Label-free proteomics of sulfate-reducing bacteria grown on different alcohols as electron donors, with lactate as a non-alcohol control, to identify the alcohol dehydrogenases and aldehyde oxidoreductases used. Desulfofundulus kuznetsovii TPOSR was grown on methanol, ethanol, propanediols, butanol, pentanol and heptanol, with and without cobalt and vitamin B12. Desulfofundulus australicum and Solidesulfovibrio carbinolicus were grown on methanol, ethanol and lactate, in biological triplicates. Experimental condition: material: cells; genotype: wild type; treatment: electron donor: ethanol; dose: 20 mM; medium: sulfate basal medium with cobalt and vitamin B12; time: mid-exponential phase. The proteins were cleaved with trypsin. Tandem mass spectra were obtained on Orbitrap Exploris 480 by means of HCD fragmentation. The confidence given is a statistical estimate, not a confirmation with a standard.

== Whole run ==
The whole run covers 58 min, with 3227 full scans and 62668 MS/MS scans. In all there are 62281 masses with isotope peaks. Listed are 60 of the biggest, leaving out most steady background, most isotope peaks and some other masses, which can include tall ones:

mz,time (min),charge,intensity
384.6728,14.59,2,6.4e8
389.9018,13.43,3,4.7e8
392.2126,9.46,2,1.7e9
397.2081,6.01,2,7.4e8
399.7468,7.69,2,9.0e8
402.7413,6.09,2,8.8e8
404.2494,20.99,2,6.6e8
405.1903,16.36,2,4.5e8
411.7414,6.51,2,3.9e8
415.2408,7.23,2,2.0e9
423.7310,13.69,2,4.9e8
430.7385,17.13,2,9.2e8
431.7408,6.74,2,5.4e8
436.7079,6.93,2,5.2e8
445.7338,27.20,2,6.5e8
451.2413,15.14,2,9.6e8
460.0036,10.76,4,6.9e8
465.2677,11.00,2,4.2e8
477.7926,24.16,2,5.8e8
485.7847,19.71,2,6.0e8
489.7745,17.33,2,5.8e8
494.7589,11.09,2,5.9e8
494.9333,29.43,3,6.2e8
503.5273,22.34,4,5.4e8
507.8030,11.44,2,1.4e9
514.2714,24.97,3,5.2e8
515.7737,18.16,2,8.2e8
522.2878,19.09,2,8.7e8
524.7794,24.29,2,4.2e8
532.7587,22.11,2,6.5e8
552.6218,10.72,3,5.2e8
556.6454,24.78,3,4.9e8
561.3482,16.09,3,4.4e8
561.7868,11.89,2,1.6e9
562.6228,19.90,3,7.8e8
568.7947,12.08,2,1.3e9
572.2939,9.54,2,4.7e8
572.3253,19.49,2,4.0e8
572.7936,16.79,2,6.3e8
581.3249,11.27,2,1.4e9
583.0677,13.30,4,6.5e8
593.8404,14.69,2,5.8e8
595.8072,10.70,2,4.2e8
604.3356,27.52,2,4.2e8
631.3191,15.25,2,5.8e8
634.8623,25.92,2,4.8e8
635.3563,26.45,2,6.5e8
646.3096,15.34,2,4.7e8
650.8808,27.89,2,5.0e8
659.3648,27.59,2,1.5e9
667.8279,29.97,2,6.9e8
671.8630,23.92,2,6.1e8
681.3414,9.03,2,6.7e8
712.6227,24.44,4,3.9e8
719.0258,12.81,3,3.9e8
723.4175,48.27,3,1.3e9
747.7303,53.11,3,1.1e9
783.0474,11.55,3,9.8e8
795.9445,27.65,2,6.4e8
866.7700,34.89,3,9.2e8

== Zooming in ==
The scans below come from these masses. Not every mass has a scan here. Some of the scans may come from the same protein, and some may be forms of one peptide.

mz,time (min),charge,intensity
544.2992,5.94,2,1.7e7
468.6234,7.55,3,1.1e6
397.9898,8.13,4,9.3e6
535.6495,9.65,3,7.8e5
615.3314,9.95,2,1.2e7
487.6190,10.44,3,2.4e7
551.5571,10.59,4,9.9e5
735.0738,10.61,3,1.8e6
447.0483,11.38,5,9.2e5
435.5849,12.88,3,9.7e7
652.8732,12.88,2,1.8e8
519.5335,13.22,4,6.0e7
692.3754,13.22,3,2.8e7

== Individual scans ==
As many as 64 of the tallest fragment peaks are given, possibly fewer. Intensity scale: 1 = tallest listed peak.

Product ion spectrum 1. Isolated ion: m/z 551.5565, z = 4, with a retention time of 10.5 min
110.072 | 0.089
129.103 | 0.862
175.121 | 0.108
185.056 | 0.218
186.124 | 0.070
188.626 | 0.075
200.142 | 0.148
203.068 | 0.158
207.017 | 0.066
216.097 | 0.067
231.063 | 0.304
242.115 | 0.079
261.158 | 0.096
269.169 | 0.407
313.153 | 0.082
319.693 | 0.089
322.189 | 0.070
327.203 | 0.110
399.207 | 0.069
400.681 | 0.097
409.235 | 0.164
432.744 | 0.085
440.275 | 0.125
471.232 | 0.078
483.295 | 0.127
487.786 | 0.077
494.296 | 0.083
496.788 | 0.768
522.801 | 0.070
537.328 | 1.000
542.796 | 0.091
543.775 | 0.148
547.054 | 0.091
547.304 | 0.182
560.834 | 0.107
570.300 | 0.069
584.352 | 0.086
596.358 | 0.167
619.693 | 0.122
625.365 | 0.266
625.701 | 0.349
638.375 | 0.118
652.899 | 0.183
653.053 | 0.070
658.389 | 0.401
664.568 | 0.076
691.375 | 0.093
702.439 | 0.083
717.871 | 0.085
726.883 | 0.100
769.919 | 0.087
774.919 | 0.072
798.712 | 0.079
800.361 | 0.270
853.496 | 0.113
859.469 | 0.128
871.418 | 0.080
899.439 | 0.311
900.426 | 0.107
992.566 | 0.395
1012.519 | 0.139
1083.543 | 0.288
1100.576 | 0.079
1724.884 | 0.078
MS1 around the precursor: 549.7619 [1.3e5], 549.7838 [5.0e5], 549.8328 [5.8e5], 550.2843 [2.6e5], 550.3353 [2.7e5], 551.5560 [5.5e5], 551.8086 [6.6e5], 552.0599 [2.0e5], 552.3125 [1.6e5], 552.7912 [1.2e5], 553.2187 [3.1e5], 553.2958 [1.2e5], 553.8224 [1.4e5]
Proposed peptide: DDVERGQVLAKPGSITPHRK
Confidence: firm
Competing matches: none found
Peak annotations: 537.328 (y4), 129.103 (y1-H2O), 496.788 (y9++), 269.169 (y4++), 658.389 (y18+++), 992.566 (y9), 625.701 (y17+++ M+1), 899.439 (b8), 231.063 (b2), 1083.543 (b10), 800.361 (b7), 625.365 (y17+++), 652.899 (y12++), 547.304 (prec-NH3++++), 596.358 (y11++), 203.068 (a2), 200.142 (internal AK), 1012.519 (b9), 440.275 (y3), 638.375 (y5), 560.834 (y10++), 726.883 (b14++), 400.681 (b7++), 547.054 (prec-H2O++++), 110.072 (immonium H), 319.693 (y5++), 717.871 (b14-H2O++), 702.439 (y13++), 242.115 (internal PGS), 471.232 (internal ERGQ), 487.786 (y9-H2O++), 774.919 (b15-NH3++), 522.801 (y19++++)

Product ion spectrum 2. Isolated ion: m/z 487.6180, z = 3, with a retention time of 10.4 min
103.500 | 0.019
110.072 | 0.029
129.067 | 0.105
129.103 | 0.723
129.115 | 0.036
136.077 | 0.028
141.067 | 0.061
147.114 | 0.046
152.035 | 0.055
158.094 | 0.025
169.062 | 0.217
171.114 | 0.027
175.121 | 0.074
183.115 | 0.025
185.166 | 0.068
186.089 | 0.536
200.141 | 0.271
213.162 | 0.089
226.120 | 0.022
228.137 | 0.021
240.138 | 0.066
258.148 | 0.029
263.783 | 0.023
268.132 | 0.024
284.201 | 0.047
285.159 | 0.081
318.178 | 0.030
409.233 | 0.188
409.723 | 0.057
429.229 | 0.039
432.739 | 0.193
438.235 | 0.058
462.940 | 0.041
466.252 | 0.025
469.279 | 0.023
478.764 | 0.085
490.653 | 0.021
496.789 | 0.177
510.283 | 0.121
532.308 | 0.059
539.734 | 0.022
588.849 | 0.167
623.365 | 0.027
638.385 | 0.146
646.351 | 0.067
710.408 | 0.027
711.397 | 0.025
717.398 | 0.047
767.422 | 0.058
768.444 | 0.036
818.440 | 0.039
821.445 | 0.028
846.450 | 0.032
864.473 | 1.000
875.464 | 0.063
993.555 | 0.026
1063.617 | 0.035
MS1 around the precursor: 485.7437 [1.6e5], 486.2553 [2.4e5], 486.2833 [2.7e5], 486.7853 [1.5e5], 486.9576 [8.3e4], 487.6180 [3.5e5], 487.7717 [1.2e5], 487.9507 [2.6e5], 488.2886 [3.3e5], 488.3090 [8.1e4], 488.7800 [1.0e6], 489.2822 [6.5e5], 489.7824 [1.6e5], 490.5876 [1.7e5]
Proposed peptide: GQVLAKPGSITPHR
Confidence: firm
Competing matches: none found
Peak annotations: 864.473 (y8), 186.089 (b2), 200.141 (internal AK), 169.062 (b2-NH3), 432.739 (y8++), 409.233 (y3), 496.789 (y9++), 588.849 (y11++), 638.385 (y12++), 510.283 (y4), 213.162 (internal VL), 285.159 (b3), 175.121 (y1), 185.166 (internal VL-CO), 240.138 (internal GSI-H2O), 532.308 (y10++), 767.422 (y7), 284.201 (internal VLA), 129.115 (immonium R), 1063.617 (y10), 110.072 (immonium H), 258.148 (internal GSI), 623.365 (y5), 710.408 (y6), 158.094 (a2), 268.132 (b3-NH3), 469.279 (b5), 228.137 (internal QV)

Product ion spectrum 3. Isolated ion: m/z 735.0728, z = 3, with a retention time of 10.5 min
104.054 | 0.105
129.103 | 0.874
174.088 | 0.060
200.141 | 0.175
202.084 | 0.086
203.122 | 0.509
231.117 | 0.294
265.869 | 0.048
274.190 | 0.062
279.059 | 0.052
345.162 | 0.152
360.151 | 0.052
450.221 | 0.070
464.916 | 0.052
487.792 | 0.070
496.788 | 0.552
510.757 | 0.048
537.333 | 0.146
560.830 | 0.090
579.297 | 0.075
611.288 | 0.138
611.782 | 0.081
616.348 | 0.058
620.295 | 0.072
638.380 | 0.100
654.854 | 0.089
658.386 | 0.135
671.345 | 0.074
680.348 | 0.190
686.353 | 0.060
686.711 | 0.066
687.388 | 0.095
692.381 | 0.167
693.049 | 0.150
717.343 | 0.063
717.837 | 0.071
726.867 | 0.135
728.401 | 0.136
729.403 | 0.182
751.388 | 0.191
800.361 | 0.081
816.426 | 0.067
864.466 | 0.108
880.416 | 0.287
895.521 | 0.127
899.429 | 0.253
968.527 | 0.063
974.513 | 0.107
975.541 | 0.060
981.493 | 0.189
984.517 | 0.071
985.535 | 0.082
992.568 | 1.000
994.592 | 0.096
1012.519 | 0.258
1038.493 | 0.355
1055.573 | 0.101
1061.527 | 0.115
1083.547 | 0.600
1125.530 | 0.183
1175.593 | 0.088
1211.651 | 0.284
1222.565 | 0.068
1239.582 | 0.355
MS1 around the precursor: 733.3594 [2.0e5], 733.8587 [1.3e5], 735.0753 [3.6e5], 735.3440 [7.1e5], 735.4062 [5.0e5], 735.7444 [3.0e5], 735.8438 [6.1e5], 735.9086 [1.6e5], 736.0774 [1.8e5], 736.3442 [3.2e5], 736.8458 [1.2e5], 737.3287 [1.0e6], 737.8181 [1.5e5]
Same neutral mass as scan 1, at another charge and at about the same time. Recurring here: scan 1's b10, b14++, y4, y5, y9, y9++, y10++ and y18+++.
Proposed peptide: DDVERGQVLAKPGSITPHRK
Confidence: good
Competing matches: none found
Peak annotations: 992.568 (y9), 129.103 (y1-H2O), 1083.547 (b10), 496.788 (y9++), 1211.651 (b11), 1012.519 (b9), 899.429 (b8), 729.403 (prec-NH3+++), 537.333 (y4), 726.867 (b14++), 658.386 (y18+++), 895.521 (y8), 638.380 (y5), 560.830 (y10++), 654.854 (b12++), 800.361 (b7), 984.517 (a9), 487.792 (y9-H2O++), 450.221 (b8++), 975.541 (y9-NH3)
Probable second peptide in the scan: MVNSGTEATM(ox)SAVR, 2+, precursor 735.34. Ions: 231.117 (b2), 274.190 (y2), 345.162 (b3), 579.297 (y5), 680.348 (y6), 751.388 (y7), 1038.493 (y10), 1125.530 (y11), 1239.582 (y12)

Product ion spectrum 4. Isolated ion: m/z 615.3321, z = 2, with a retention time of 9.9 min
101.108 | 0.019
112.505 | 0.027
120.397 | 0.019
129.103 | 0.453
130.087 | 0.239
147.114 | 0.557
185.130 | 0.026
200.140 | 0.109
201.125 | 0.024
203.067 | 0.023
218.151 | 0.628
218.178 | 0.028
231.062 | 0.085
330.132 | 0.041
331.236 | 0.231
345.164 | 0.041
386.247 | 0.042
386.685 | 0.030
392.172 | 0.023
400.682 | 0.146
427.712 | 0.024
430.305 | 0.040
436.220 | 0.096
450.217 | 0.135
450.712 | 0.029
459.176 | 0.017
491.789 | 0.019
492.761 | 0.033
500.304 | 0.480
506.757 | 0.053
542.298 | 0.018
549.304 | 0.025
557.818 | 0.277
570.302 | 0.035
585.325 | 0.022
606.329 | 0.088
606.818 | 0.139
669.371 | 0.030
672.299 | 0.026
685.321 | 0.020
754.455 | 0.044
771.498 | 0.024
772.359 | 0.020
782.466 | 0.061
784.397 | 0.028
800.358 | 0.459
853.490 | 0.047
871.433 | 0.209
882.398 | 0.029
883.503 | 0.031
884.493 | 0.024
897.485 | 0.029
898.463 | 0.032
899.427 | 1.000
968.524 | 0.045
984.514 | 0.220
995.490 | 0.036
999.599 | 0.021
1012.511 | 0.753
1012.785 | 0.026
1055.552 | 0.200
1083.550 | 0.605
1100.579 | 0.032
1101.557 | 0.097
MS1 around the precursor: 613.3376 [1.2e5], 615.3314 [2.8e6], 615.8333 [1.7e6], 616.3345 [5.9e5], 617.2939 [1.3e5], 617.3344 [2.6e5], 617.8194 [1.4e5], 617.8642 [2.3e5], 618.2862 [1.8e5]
Against scan 3, the neutral mass is about 973.55 Da lighter. The peaks in common include that scan's b7, b8, b8++, b9 and b10.
Proposed peptide: DDVERGQVLAK
Confidence: firm
Competing matches: none found
Peak annotations: 899.427 (b8), 1012.511 (b9), 218.151 (y2), 1083.550 (b10), 147.114 (y1), 500.304 (y9++), 800.358 (b7), 129.103 (y1-H2O), 557.818 (y10++), 130.087 (y1-NH3), 331.236 (y3), 984.514 (a9), 871.433 (a8), 1055.552 (a10), 400.682 (b7++), 606.818 (prec-NH3++), 450.217 (b8++), 200.140 (y2-H2O), 606.329 (prec-H2O++), 231.062 (b2), 506.757 (b9++), 754.455 (y7-NH3), 386.247 (y7++), 330.132 (b3), 430.305 (y4), 995.490 (b9-NH3), 883.503 (y8-NH3), 882.398 (b8-NH3), 672.299 (b6), 185.130 (internal LA), 549.304 (y10-NH3++), 201.125 (y2-NH3), 392.172 (b7-NH3++), 203.067 (a2), 999.599 (y9), 772.359 (a7), 491.789 (y9-NH3++), 101.108 (immonium K), 459.176 (b4)

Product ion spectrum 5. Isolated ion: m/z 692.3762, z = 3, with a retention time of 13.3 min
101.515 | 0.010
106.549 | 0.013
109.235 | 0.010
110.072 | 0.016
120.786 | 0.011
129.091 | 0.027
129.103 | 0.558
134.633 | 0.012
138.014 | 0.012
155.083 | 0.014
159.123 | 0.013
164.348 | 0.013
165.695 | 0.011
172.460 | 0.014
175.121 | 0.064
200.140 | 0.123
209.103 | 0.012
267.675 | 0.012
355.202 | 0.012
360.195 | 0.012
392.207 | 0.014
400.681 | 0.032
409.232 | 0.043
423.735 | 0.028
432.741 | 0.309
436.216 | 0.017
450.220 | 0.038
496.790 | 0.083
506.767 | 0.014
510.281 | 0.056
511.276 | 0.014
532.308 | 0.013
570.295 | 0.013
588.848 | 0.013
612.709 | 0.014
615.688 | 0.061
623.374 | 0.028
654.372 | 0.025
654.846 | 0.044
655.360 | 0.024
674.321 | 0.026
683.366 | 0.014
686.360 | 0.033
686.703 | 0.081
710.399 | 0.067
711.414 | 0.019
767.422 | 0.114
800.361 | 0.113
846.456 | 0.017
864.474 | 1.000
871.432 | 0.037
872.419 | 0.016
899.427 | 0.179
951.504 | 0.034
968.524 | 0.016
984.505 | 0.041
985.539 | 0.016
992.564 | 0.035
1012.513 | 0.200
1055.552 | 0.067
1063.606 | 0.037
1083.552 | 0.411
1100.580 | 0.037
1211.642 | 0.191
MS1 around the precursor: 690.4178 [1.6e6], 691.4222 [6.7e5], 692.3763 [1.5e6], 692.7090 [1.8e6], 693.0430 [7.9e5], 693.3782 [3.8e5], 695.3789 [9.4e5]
Relative to scan 3, the neutral mass is about 128.09 Da lighter. Shared peaks include scan 3's b7, b8, b8++, b9, b10, b11 and b12++. Moved by the same mass, divided by the ion's charge: scan 3's y4 to 409.232 (y3 here), y5 to 510.281 (y4 here), y8 to 767.422 (y7 here), y9 to 864.474 (y8 here), y9++ to 432.741 (y8++ here).
Proposed peptide: DDVERGQVLAKPGSITPHR
Confidence: firm
Competing matches: none found
Peak annotations: 864.474 (y8), 1083.552 (b10), 432.741 (y8++), 1012.513 (b9), 1211.642 (b11), 899.427 (b8), 200.140 (internal AK), 767.422 (y7), 800.361 (b7), 496.790 (y9++), 686.703 (prec-NH3+++), 1055.552 (a10), 710.399 (y6), 175.121 (y1), 615.688 (y17+++), 510.281 (y4), 654.846 (b12++), 409.232 (y3), 450.220 (b8++), 871.432 (a8), 1063.606 (y10), 992.564 (y9), 686.360 (prec-H2O+++), 400.681 (b7++), 423.735 (y8-H2O++), 623.374 (y5), 846.456 (y8-H2O), 110.072 (immonium H), 683.366 (b13++), 506.767 (b9++), 392.207 (y3-NH3), 155.083 (internal PG), 532.308 (y10++), 588.848 (y11++), 355.202 (internal PGSI)

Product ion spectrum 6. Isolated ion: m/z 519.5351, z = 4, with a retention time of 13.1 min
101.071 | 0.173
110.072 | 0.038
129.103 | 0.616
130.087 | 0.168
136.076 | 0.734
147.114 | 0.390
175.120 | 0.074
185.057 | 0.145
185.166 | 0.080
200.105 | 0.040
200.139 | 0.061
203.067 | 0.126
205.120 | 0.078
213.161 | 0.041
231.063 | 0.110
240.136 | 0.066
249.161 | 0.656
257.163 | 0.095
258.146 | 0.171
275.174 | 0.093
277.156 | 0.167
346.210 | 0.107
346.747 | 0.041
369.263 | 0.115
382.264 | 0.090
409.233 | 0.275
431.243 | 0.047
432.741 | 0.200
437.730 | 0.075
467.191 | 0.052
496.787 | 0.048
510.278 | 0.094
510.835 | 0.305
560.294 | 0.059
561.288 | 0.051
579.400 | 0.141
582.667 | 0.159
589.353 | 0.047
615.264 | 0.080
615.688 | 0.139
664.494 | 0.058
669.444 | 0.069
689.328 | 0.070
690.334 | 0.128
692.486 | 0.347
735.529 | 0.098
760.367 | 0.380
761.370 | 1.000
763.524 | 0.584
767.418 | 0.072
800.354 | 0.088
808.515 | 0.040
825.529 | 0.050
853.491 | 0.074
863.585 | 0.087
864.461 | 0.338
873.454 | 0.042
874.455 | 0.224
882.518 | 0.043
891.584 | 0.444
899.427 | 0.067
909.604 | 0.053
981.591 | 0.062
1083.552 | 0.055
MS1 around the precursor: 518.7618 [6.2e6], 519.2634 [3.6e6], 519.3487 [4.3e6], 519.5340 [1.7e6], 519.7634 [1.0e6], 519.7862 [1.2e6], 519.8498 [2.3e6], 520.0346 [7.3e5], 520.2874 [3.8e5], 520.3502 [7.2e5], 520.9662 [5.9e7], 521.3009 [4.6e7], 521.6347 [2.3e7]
Same neutral mass as scan 5, in a different charge state and at about the same time. Shared peaks include that scan's y1, y3, y4, y7, y8, y8++, y9++ and y17+++.
Proposed peptide: DDVERGQVLAKPGSITPHR
Confidence: firm
Competing matches: none found
Peak annotations: 864.461 (y8), 409.233 (y3), 432.741 (y8++), 101.071 (immonium Q), 582.667 (y16+++), 615.688 (y17+++), 203.067 (a2), 231.063 (b2), 510.278 (y4), 800.354 (b7), 615.264 (b5), 205.120 (y3++), 175.120 (y1), 767.418 (y7), 899.427 (b8), 1083.552 (b10), 496.787 (y9++), 873.454 (b17-H2O++), 110.072 (immonium H)
Probable second peptide in the scan: VIRPILAQK, 2+, precursor 519.35. Ions: 147.114 (y1), 213.161 (b2), 275.174 (y2), 346.210 (y3), 369.263 (b3), 579.400 (b5), 692.486 (b6), 763.524 (b7), 825.529 (y7), 891.584 (b8)

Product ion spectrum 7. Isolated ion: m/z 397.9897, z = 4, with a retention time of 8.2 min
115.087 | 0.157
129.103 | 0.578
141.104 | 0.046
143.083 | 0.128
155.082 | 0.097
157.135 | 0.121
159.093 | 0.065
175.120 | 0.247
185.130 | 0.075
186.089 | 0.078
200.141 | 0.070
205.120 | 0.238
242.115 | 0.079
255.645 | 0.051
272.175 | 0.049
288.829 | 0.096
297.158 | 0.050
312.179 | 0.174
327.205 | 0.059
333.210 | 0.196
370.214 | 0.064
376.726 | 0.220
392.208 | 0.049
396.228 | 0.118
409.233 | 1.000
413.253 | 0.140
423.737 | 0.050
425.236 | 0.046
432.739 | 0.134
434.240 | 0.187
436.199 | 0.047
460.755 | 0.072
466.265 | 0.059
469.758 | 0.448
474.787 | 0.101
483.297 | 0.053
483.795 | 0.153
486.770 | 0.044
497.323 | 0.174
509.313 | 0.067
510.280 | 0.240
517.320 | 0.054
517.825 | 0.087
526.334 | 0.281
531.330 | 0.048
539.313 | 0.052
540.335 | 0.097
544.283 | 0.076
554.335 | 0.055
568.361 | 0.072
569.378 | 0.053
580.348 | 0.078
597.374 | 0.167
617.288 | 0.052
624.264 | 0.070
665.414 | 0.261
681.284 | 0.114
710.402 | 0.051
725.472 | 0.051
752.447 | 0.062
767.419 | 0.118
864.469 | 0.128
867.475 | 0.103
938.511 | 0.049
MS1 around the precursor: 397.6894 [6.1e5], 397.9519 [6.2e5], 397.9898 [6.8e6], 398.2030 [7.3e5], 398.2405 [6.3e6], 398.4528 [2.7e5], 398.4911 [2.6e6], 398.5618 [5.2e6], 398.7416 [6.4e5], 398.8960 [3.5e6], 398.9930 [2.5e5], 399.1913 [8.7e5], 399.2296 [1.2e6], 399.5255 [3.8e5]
Proposed peptide: GQVLAKPGSITPHRK
Confidence: tentative
Competing matches: none found
Peak annotations: 129.103 (y1-H2O), 597.374 (b6), 580.348 (b6-NH3), 186.089 (b2), 569.378 (a6)
Probable second peptide in the scan: AALADSPAPKPR, 3+, precursor 398.56. Ions: 143.083 (b2), 175.120 (y1), 327.205 (b4), 497.323 (y4), 665.414 (y6), 752.447 (y7), 938.511 (y9)

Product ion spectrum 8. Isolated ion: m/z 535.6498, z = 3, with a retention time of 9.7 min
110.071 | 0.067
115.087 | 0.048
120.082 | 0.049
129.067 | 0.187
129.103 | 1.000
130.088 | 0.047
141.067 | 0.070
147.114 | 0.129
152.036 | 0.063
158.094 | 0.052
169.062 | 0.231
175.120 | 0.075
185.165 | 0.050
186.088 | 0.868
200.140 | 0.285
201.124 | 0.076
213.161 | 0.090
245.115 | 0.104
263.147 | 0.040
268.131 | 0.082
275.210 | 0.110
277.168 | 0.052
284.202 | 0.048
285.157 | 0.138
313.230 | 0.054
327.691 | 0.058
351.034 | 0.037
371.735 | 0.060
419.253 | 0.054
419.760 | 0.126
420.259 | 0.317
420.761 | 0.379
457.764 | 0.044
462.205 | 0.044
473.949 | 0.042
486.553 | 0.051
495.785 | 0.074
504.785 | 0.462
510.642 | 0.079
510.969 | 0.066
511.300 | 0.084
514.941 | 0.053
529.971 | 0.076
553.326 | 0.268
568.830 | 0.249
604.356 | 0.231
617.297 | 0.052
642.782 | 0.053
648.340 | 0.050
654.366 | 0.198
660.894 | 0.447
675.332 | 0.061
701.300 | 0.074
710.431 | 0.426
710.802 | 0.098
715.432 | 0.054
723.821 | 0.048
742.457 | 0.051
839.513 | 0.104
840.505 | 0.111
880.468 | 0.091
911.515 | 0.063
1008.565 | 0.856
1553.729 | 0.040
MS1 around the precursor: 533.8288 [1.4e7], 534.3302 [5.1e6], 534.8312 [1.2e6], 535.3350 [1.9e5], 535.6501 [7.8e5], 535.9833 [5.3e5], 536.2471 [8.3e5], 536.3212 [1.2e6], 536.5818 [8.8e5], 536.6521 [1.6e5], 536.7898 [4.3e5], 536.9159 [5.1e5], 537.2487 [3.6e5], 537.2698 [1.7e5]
Against scan 2, the neutral mass is about 144.10 Da heavier. Recurring here: scan 2's b2 and b3. Shifted by that mass, divided by the ion's charge: scan 2's y3 to 553.326 (y4 here), y4 to 654.366 (y5 here), y7 to 911.515 (y8 here), y8 to 1008.565 (y9 here), y8++ to 504.785 (y9++ here).
Proposed peptide: GQVLAKPGSITPH(ox)RK
Confidence: tentative
Competing matches: GQVLAKPGSITP(ox)HRK (speculative)
These differ only in where the modification sits.
Peak annotations (best match): 129.103 (y1-H2O), 186.088 (b2), 1008.565 (y9), 504.785 (y9++), 660.894 (y12++), 710.431 (y13++), 200.140 (internal AK), 553.326 (y4), 568.830 (y10++), 169.062 (b2-NH3), 604.356 (y11++), 654.366 (y5), 285.157 (b3), 147.114 (y1), 213.161 (internal VL), 268.131 (b3-NH3), 201.124 (internal SI), 529.971 (prec-NH3+++), 495.785 (y9-H2O++), 110.071 (immonium H), 911.515 (y8), 327.691 (y5++), 158.094 (a2), 277.168 (y4++), 185.165 (internal VL-CO), 130.088 (y1-NH3)

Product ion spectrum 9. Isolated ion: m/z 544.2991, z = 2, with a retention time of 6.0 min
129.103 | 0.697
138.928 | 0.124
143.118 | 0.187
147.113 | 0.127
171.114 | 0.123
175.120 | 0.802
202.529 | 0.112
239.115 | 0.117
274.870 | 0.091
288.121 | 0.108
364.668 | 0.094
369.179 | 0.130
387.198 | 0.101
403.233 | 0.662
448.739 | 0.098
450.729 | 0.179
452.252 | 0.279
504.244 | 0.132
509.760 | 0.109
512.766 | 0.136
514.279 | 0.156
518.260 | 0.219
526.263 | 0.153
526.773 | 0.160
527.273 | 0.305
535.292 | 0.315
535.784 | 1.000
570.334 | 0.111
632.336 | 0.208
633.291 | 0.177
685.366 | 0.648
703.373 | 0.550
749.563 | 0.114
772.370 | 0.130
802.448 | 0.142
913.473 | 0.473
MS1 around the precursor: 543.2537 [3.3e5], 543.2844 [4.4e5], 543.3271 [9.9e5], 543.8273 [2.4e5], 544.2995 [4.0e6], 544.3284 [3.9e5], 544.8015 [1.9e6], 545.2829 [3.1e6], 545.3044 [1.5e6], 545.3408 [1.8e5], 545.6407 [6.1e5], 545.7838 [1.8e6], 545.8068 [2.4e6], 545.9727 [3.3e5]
Proposed peptide: GIKRDDVER
Confidence: firm
Competing matches: none found
Peak annotations: 535.784 (prec-NH3++), 175.120 (y1), 403.233 (y3), 685.366 (b6), 913.473 (b8), 535.292 (prec-H2O++), 518.260 (y4), 143.118 (a2), 450.729 (y7-NH3++), 633.291 (y5), 772.370 (y6-NH3), 171.114 (b2), 570.334 (b5)

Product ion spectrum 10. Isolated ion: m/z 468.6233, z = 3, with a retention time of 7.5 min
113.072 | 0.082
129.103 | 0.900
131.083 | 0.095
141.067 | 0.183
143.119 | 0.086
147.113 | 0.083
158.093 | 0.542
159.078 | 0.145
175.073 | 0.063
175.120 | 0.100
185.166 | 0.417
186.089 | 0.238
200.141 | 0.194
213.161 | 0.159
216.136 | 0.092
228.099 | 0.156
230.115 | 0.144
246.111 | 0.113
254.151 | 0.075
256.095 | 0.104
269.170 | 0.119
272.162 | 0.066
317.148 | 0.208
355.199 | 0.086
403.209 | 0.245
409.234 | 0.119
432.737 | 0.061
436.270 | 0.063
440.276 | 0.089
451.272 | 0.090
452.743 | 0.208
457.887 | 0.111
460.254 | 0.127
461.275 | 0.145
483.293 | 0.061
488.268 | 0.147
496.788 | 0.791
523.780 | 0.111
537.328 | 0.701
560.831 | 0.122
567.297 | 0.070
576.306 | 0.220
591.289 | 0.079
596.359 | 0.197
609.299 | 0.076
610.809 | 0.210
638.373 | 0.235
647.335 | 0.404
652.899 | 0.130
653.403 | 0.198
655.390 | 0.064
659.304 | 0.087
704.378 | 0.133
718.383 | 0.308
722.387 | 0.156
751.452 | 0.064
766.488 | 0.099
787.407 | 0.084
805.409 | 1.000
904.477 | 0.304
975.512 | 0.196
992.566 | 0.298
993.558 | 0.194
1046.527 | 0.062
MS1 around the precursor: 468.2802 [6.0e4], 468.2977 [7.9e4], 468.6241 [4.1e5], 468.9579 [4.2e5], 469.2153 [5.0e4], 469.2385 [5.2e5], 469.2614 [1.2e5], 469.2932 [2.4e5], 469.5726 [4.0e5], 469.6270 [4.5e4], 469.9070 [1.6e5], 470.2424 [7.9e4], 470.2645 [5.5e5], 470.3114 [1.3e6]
Against scan 3, the neutral mass is about 799.35 Da lighter. Shared peaks include that scan's y4, y5, y9, y9++ and y10++.
Proposed peptide: VLAKPGSITPHRK
Confidence: firm
Competing matches: none found
Peak annotations: 129.103 (y1-H2O), 496.788 (y9++), 537.328 (y4), 185.166 (a2), 992.566 (y9), 638.373 (y5), 653.403 (b7), 596.359 (y11++), 213.161 (b2), 488.268 (y9-NH3++), 652.899 (y12++), 560.831 (y10++), 269.170 (y4++), 766.488 (b8), 440.276 (y3), 355.199 (internal PGSI), 147.113 (y1), 751.452 (y6)

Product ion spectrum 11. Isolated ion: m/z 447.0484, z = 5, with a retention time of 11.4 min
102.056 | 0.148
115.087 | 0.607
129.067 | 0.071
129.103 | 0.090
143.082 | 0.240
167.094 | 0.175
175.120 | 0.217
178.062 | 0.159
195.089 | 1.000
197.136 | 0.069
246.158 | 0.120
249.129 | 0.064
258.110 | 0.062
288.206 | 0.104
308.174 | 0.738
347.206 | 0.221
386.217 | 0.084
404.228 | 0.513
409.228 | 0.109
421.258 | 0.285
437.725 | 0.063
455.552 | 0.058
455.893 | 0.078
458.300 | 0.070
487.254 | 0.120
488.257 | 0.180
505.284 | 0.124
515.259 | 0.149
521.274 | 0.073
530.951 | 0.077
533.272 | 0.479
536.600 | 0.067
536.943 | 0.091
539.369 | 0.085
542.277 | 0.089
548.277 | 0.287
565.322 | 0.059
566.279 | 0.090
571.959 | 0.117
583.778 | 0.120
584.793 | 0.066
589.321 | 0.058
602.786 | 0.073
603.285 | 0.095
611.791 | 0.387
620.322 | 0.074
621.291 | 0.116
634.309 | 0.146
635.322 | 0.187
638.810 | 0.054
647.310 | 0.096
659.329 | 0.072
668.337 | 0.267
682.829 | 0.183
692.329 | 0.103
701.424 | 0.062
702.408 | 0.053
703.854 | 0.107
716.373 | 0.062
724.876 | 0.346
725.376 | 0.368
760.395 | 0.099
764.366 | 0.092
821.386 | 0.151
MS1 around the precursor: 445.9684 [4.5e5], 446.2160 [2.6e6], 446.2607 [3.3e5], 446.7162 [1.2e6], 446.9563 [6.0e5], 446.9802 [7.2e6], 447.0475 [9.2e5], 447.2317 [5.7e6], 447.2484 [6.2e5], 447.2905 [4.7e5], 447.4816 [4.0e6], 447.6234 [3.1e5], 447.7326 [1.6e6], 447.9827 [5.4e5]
Proposed peptide: no confident match

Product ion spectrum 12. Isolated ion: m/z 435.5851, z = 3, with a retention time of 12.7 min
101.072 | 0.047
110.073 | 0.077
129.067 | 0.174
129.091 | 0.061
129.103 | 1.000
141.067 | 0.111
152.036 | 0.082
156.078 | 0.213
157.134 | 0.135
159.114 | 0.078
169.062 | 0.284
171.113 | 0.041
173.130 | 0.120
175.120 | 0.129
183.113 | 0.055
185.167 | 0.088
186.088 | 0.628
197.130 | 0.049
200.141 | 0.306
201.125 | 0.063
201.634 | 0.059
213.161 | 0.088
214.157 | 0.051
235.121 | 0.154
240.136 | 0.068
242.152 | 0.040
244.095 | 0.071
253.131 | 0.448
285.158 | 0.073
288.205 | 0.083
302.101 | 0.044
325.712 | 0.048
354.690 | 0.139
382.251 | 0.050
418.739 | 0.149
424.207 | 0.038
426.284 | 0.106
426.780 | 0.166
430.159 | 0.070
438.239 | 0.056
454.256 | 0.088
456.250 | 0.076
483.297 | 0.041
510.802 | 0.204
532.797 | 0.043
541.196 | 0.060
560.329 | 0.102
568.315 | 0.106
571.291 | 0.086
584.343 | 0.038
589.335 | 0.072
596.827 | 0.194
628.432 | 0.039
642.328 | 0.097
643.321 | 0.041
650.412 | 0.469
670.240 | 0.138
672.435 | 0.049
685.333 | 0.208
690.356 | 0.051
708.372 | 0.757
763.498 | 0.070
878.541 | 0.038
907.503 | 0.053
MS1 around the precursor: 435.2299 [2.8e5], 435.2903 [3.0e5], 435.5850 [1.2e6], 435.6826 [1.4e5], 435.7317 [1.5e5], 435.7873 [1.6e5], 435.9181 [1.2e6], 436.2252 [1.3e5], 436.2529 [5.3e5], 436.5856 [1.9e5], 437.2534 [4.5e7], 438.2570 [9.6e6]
Compared with scan 2, this peptide measures about 156.10 Da lighter. Recurring here: that scan's b2 and b3. Moved by the same mass, divided by the ion's charge: that scan's y3 to 253.131 (y2 here), y8 to 708.372 (y7 here), y8++ to 354.690 (y7++ here), y9++ to 418.739 (y8++ here), y10 to 907.503 (y9 here).
Proposed peptide: GQVLAKPGSITPH
Confidence: firm
Competing matches: none found
Peak annotations: 708.372 (y7), 186.088 (b2), 253.131 (y2), 169.062 (b2-NH3), 156.078 (y1), 510.802 (y10++), 235.121 (y2-H2O), 418.739 (y8++), 354.690 (y7++), 560.329 (y11++), 454.256 (y9++), 110.073 (immonium H), 456.250 (internal PGSIT), 285.158 (b3), 907.503 (y9), 690.356 (y7-H2O), 101.072 (immonium Q)

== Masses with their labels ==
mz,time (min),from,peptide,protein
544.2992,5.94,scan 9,GIKRDDVER,tuf
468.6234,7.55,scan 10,VLAKPGSITPHRK,tuf
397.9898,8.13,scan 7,GQVLAKPGSITPHRK (uncertain),"tuf, if the peptide is right"
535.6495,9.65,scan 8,GQVLAKPGSITPH(ox)RK (uncertain),"tuf, if the peptide is right"
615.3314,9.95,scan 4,DDVERGQVLAK,tuf
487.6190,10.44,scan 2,GQVLAKPGSITPHR,tuf
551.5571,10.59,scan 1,DDVERGQVLAKPGSITPHRK,tuf
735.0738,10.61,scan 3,DDVERGQVLAKPGSITPHRK,tuf
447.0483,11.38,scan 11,unknown,-
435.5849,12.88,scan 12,GQVLAKPGSITPH,tuf
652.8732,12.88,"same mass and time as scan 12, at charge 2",GQVLAKPGSITPH,tuf
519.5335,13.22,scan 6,DDVERGQVLAKPGSITPHR,tuf
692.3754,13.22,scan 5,DDVERGQVLAKPGSITPHR,tuf

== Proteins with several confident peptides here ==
- Scans 1, 2, 3, 4, 5, 6, 9, 10 and 12: 7 peptides of Elongation factor Tu (tuf, A0A4P6HN18, Solidesulfovibrio carbinolicus). These scans cover residues 284-307 of its 397 residues. Scans 7 and 8 may belong here too.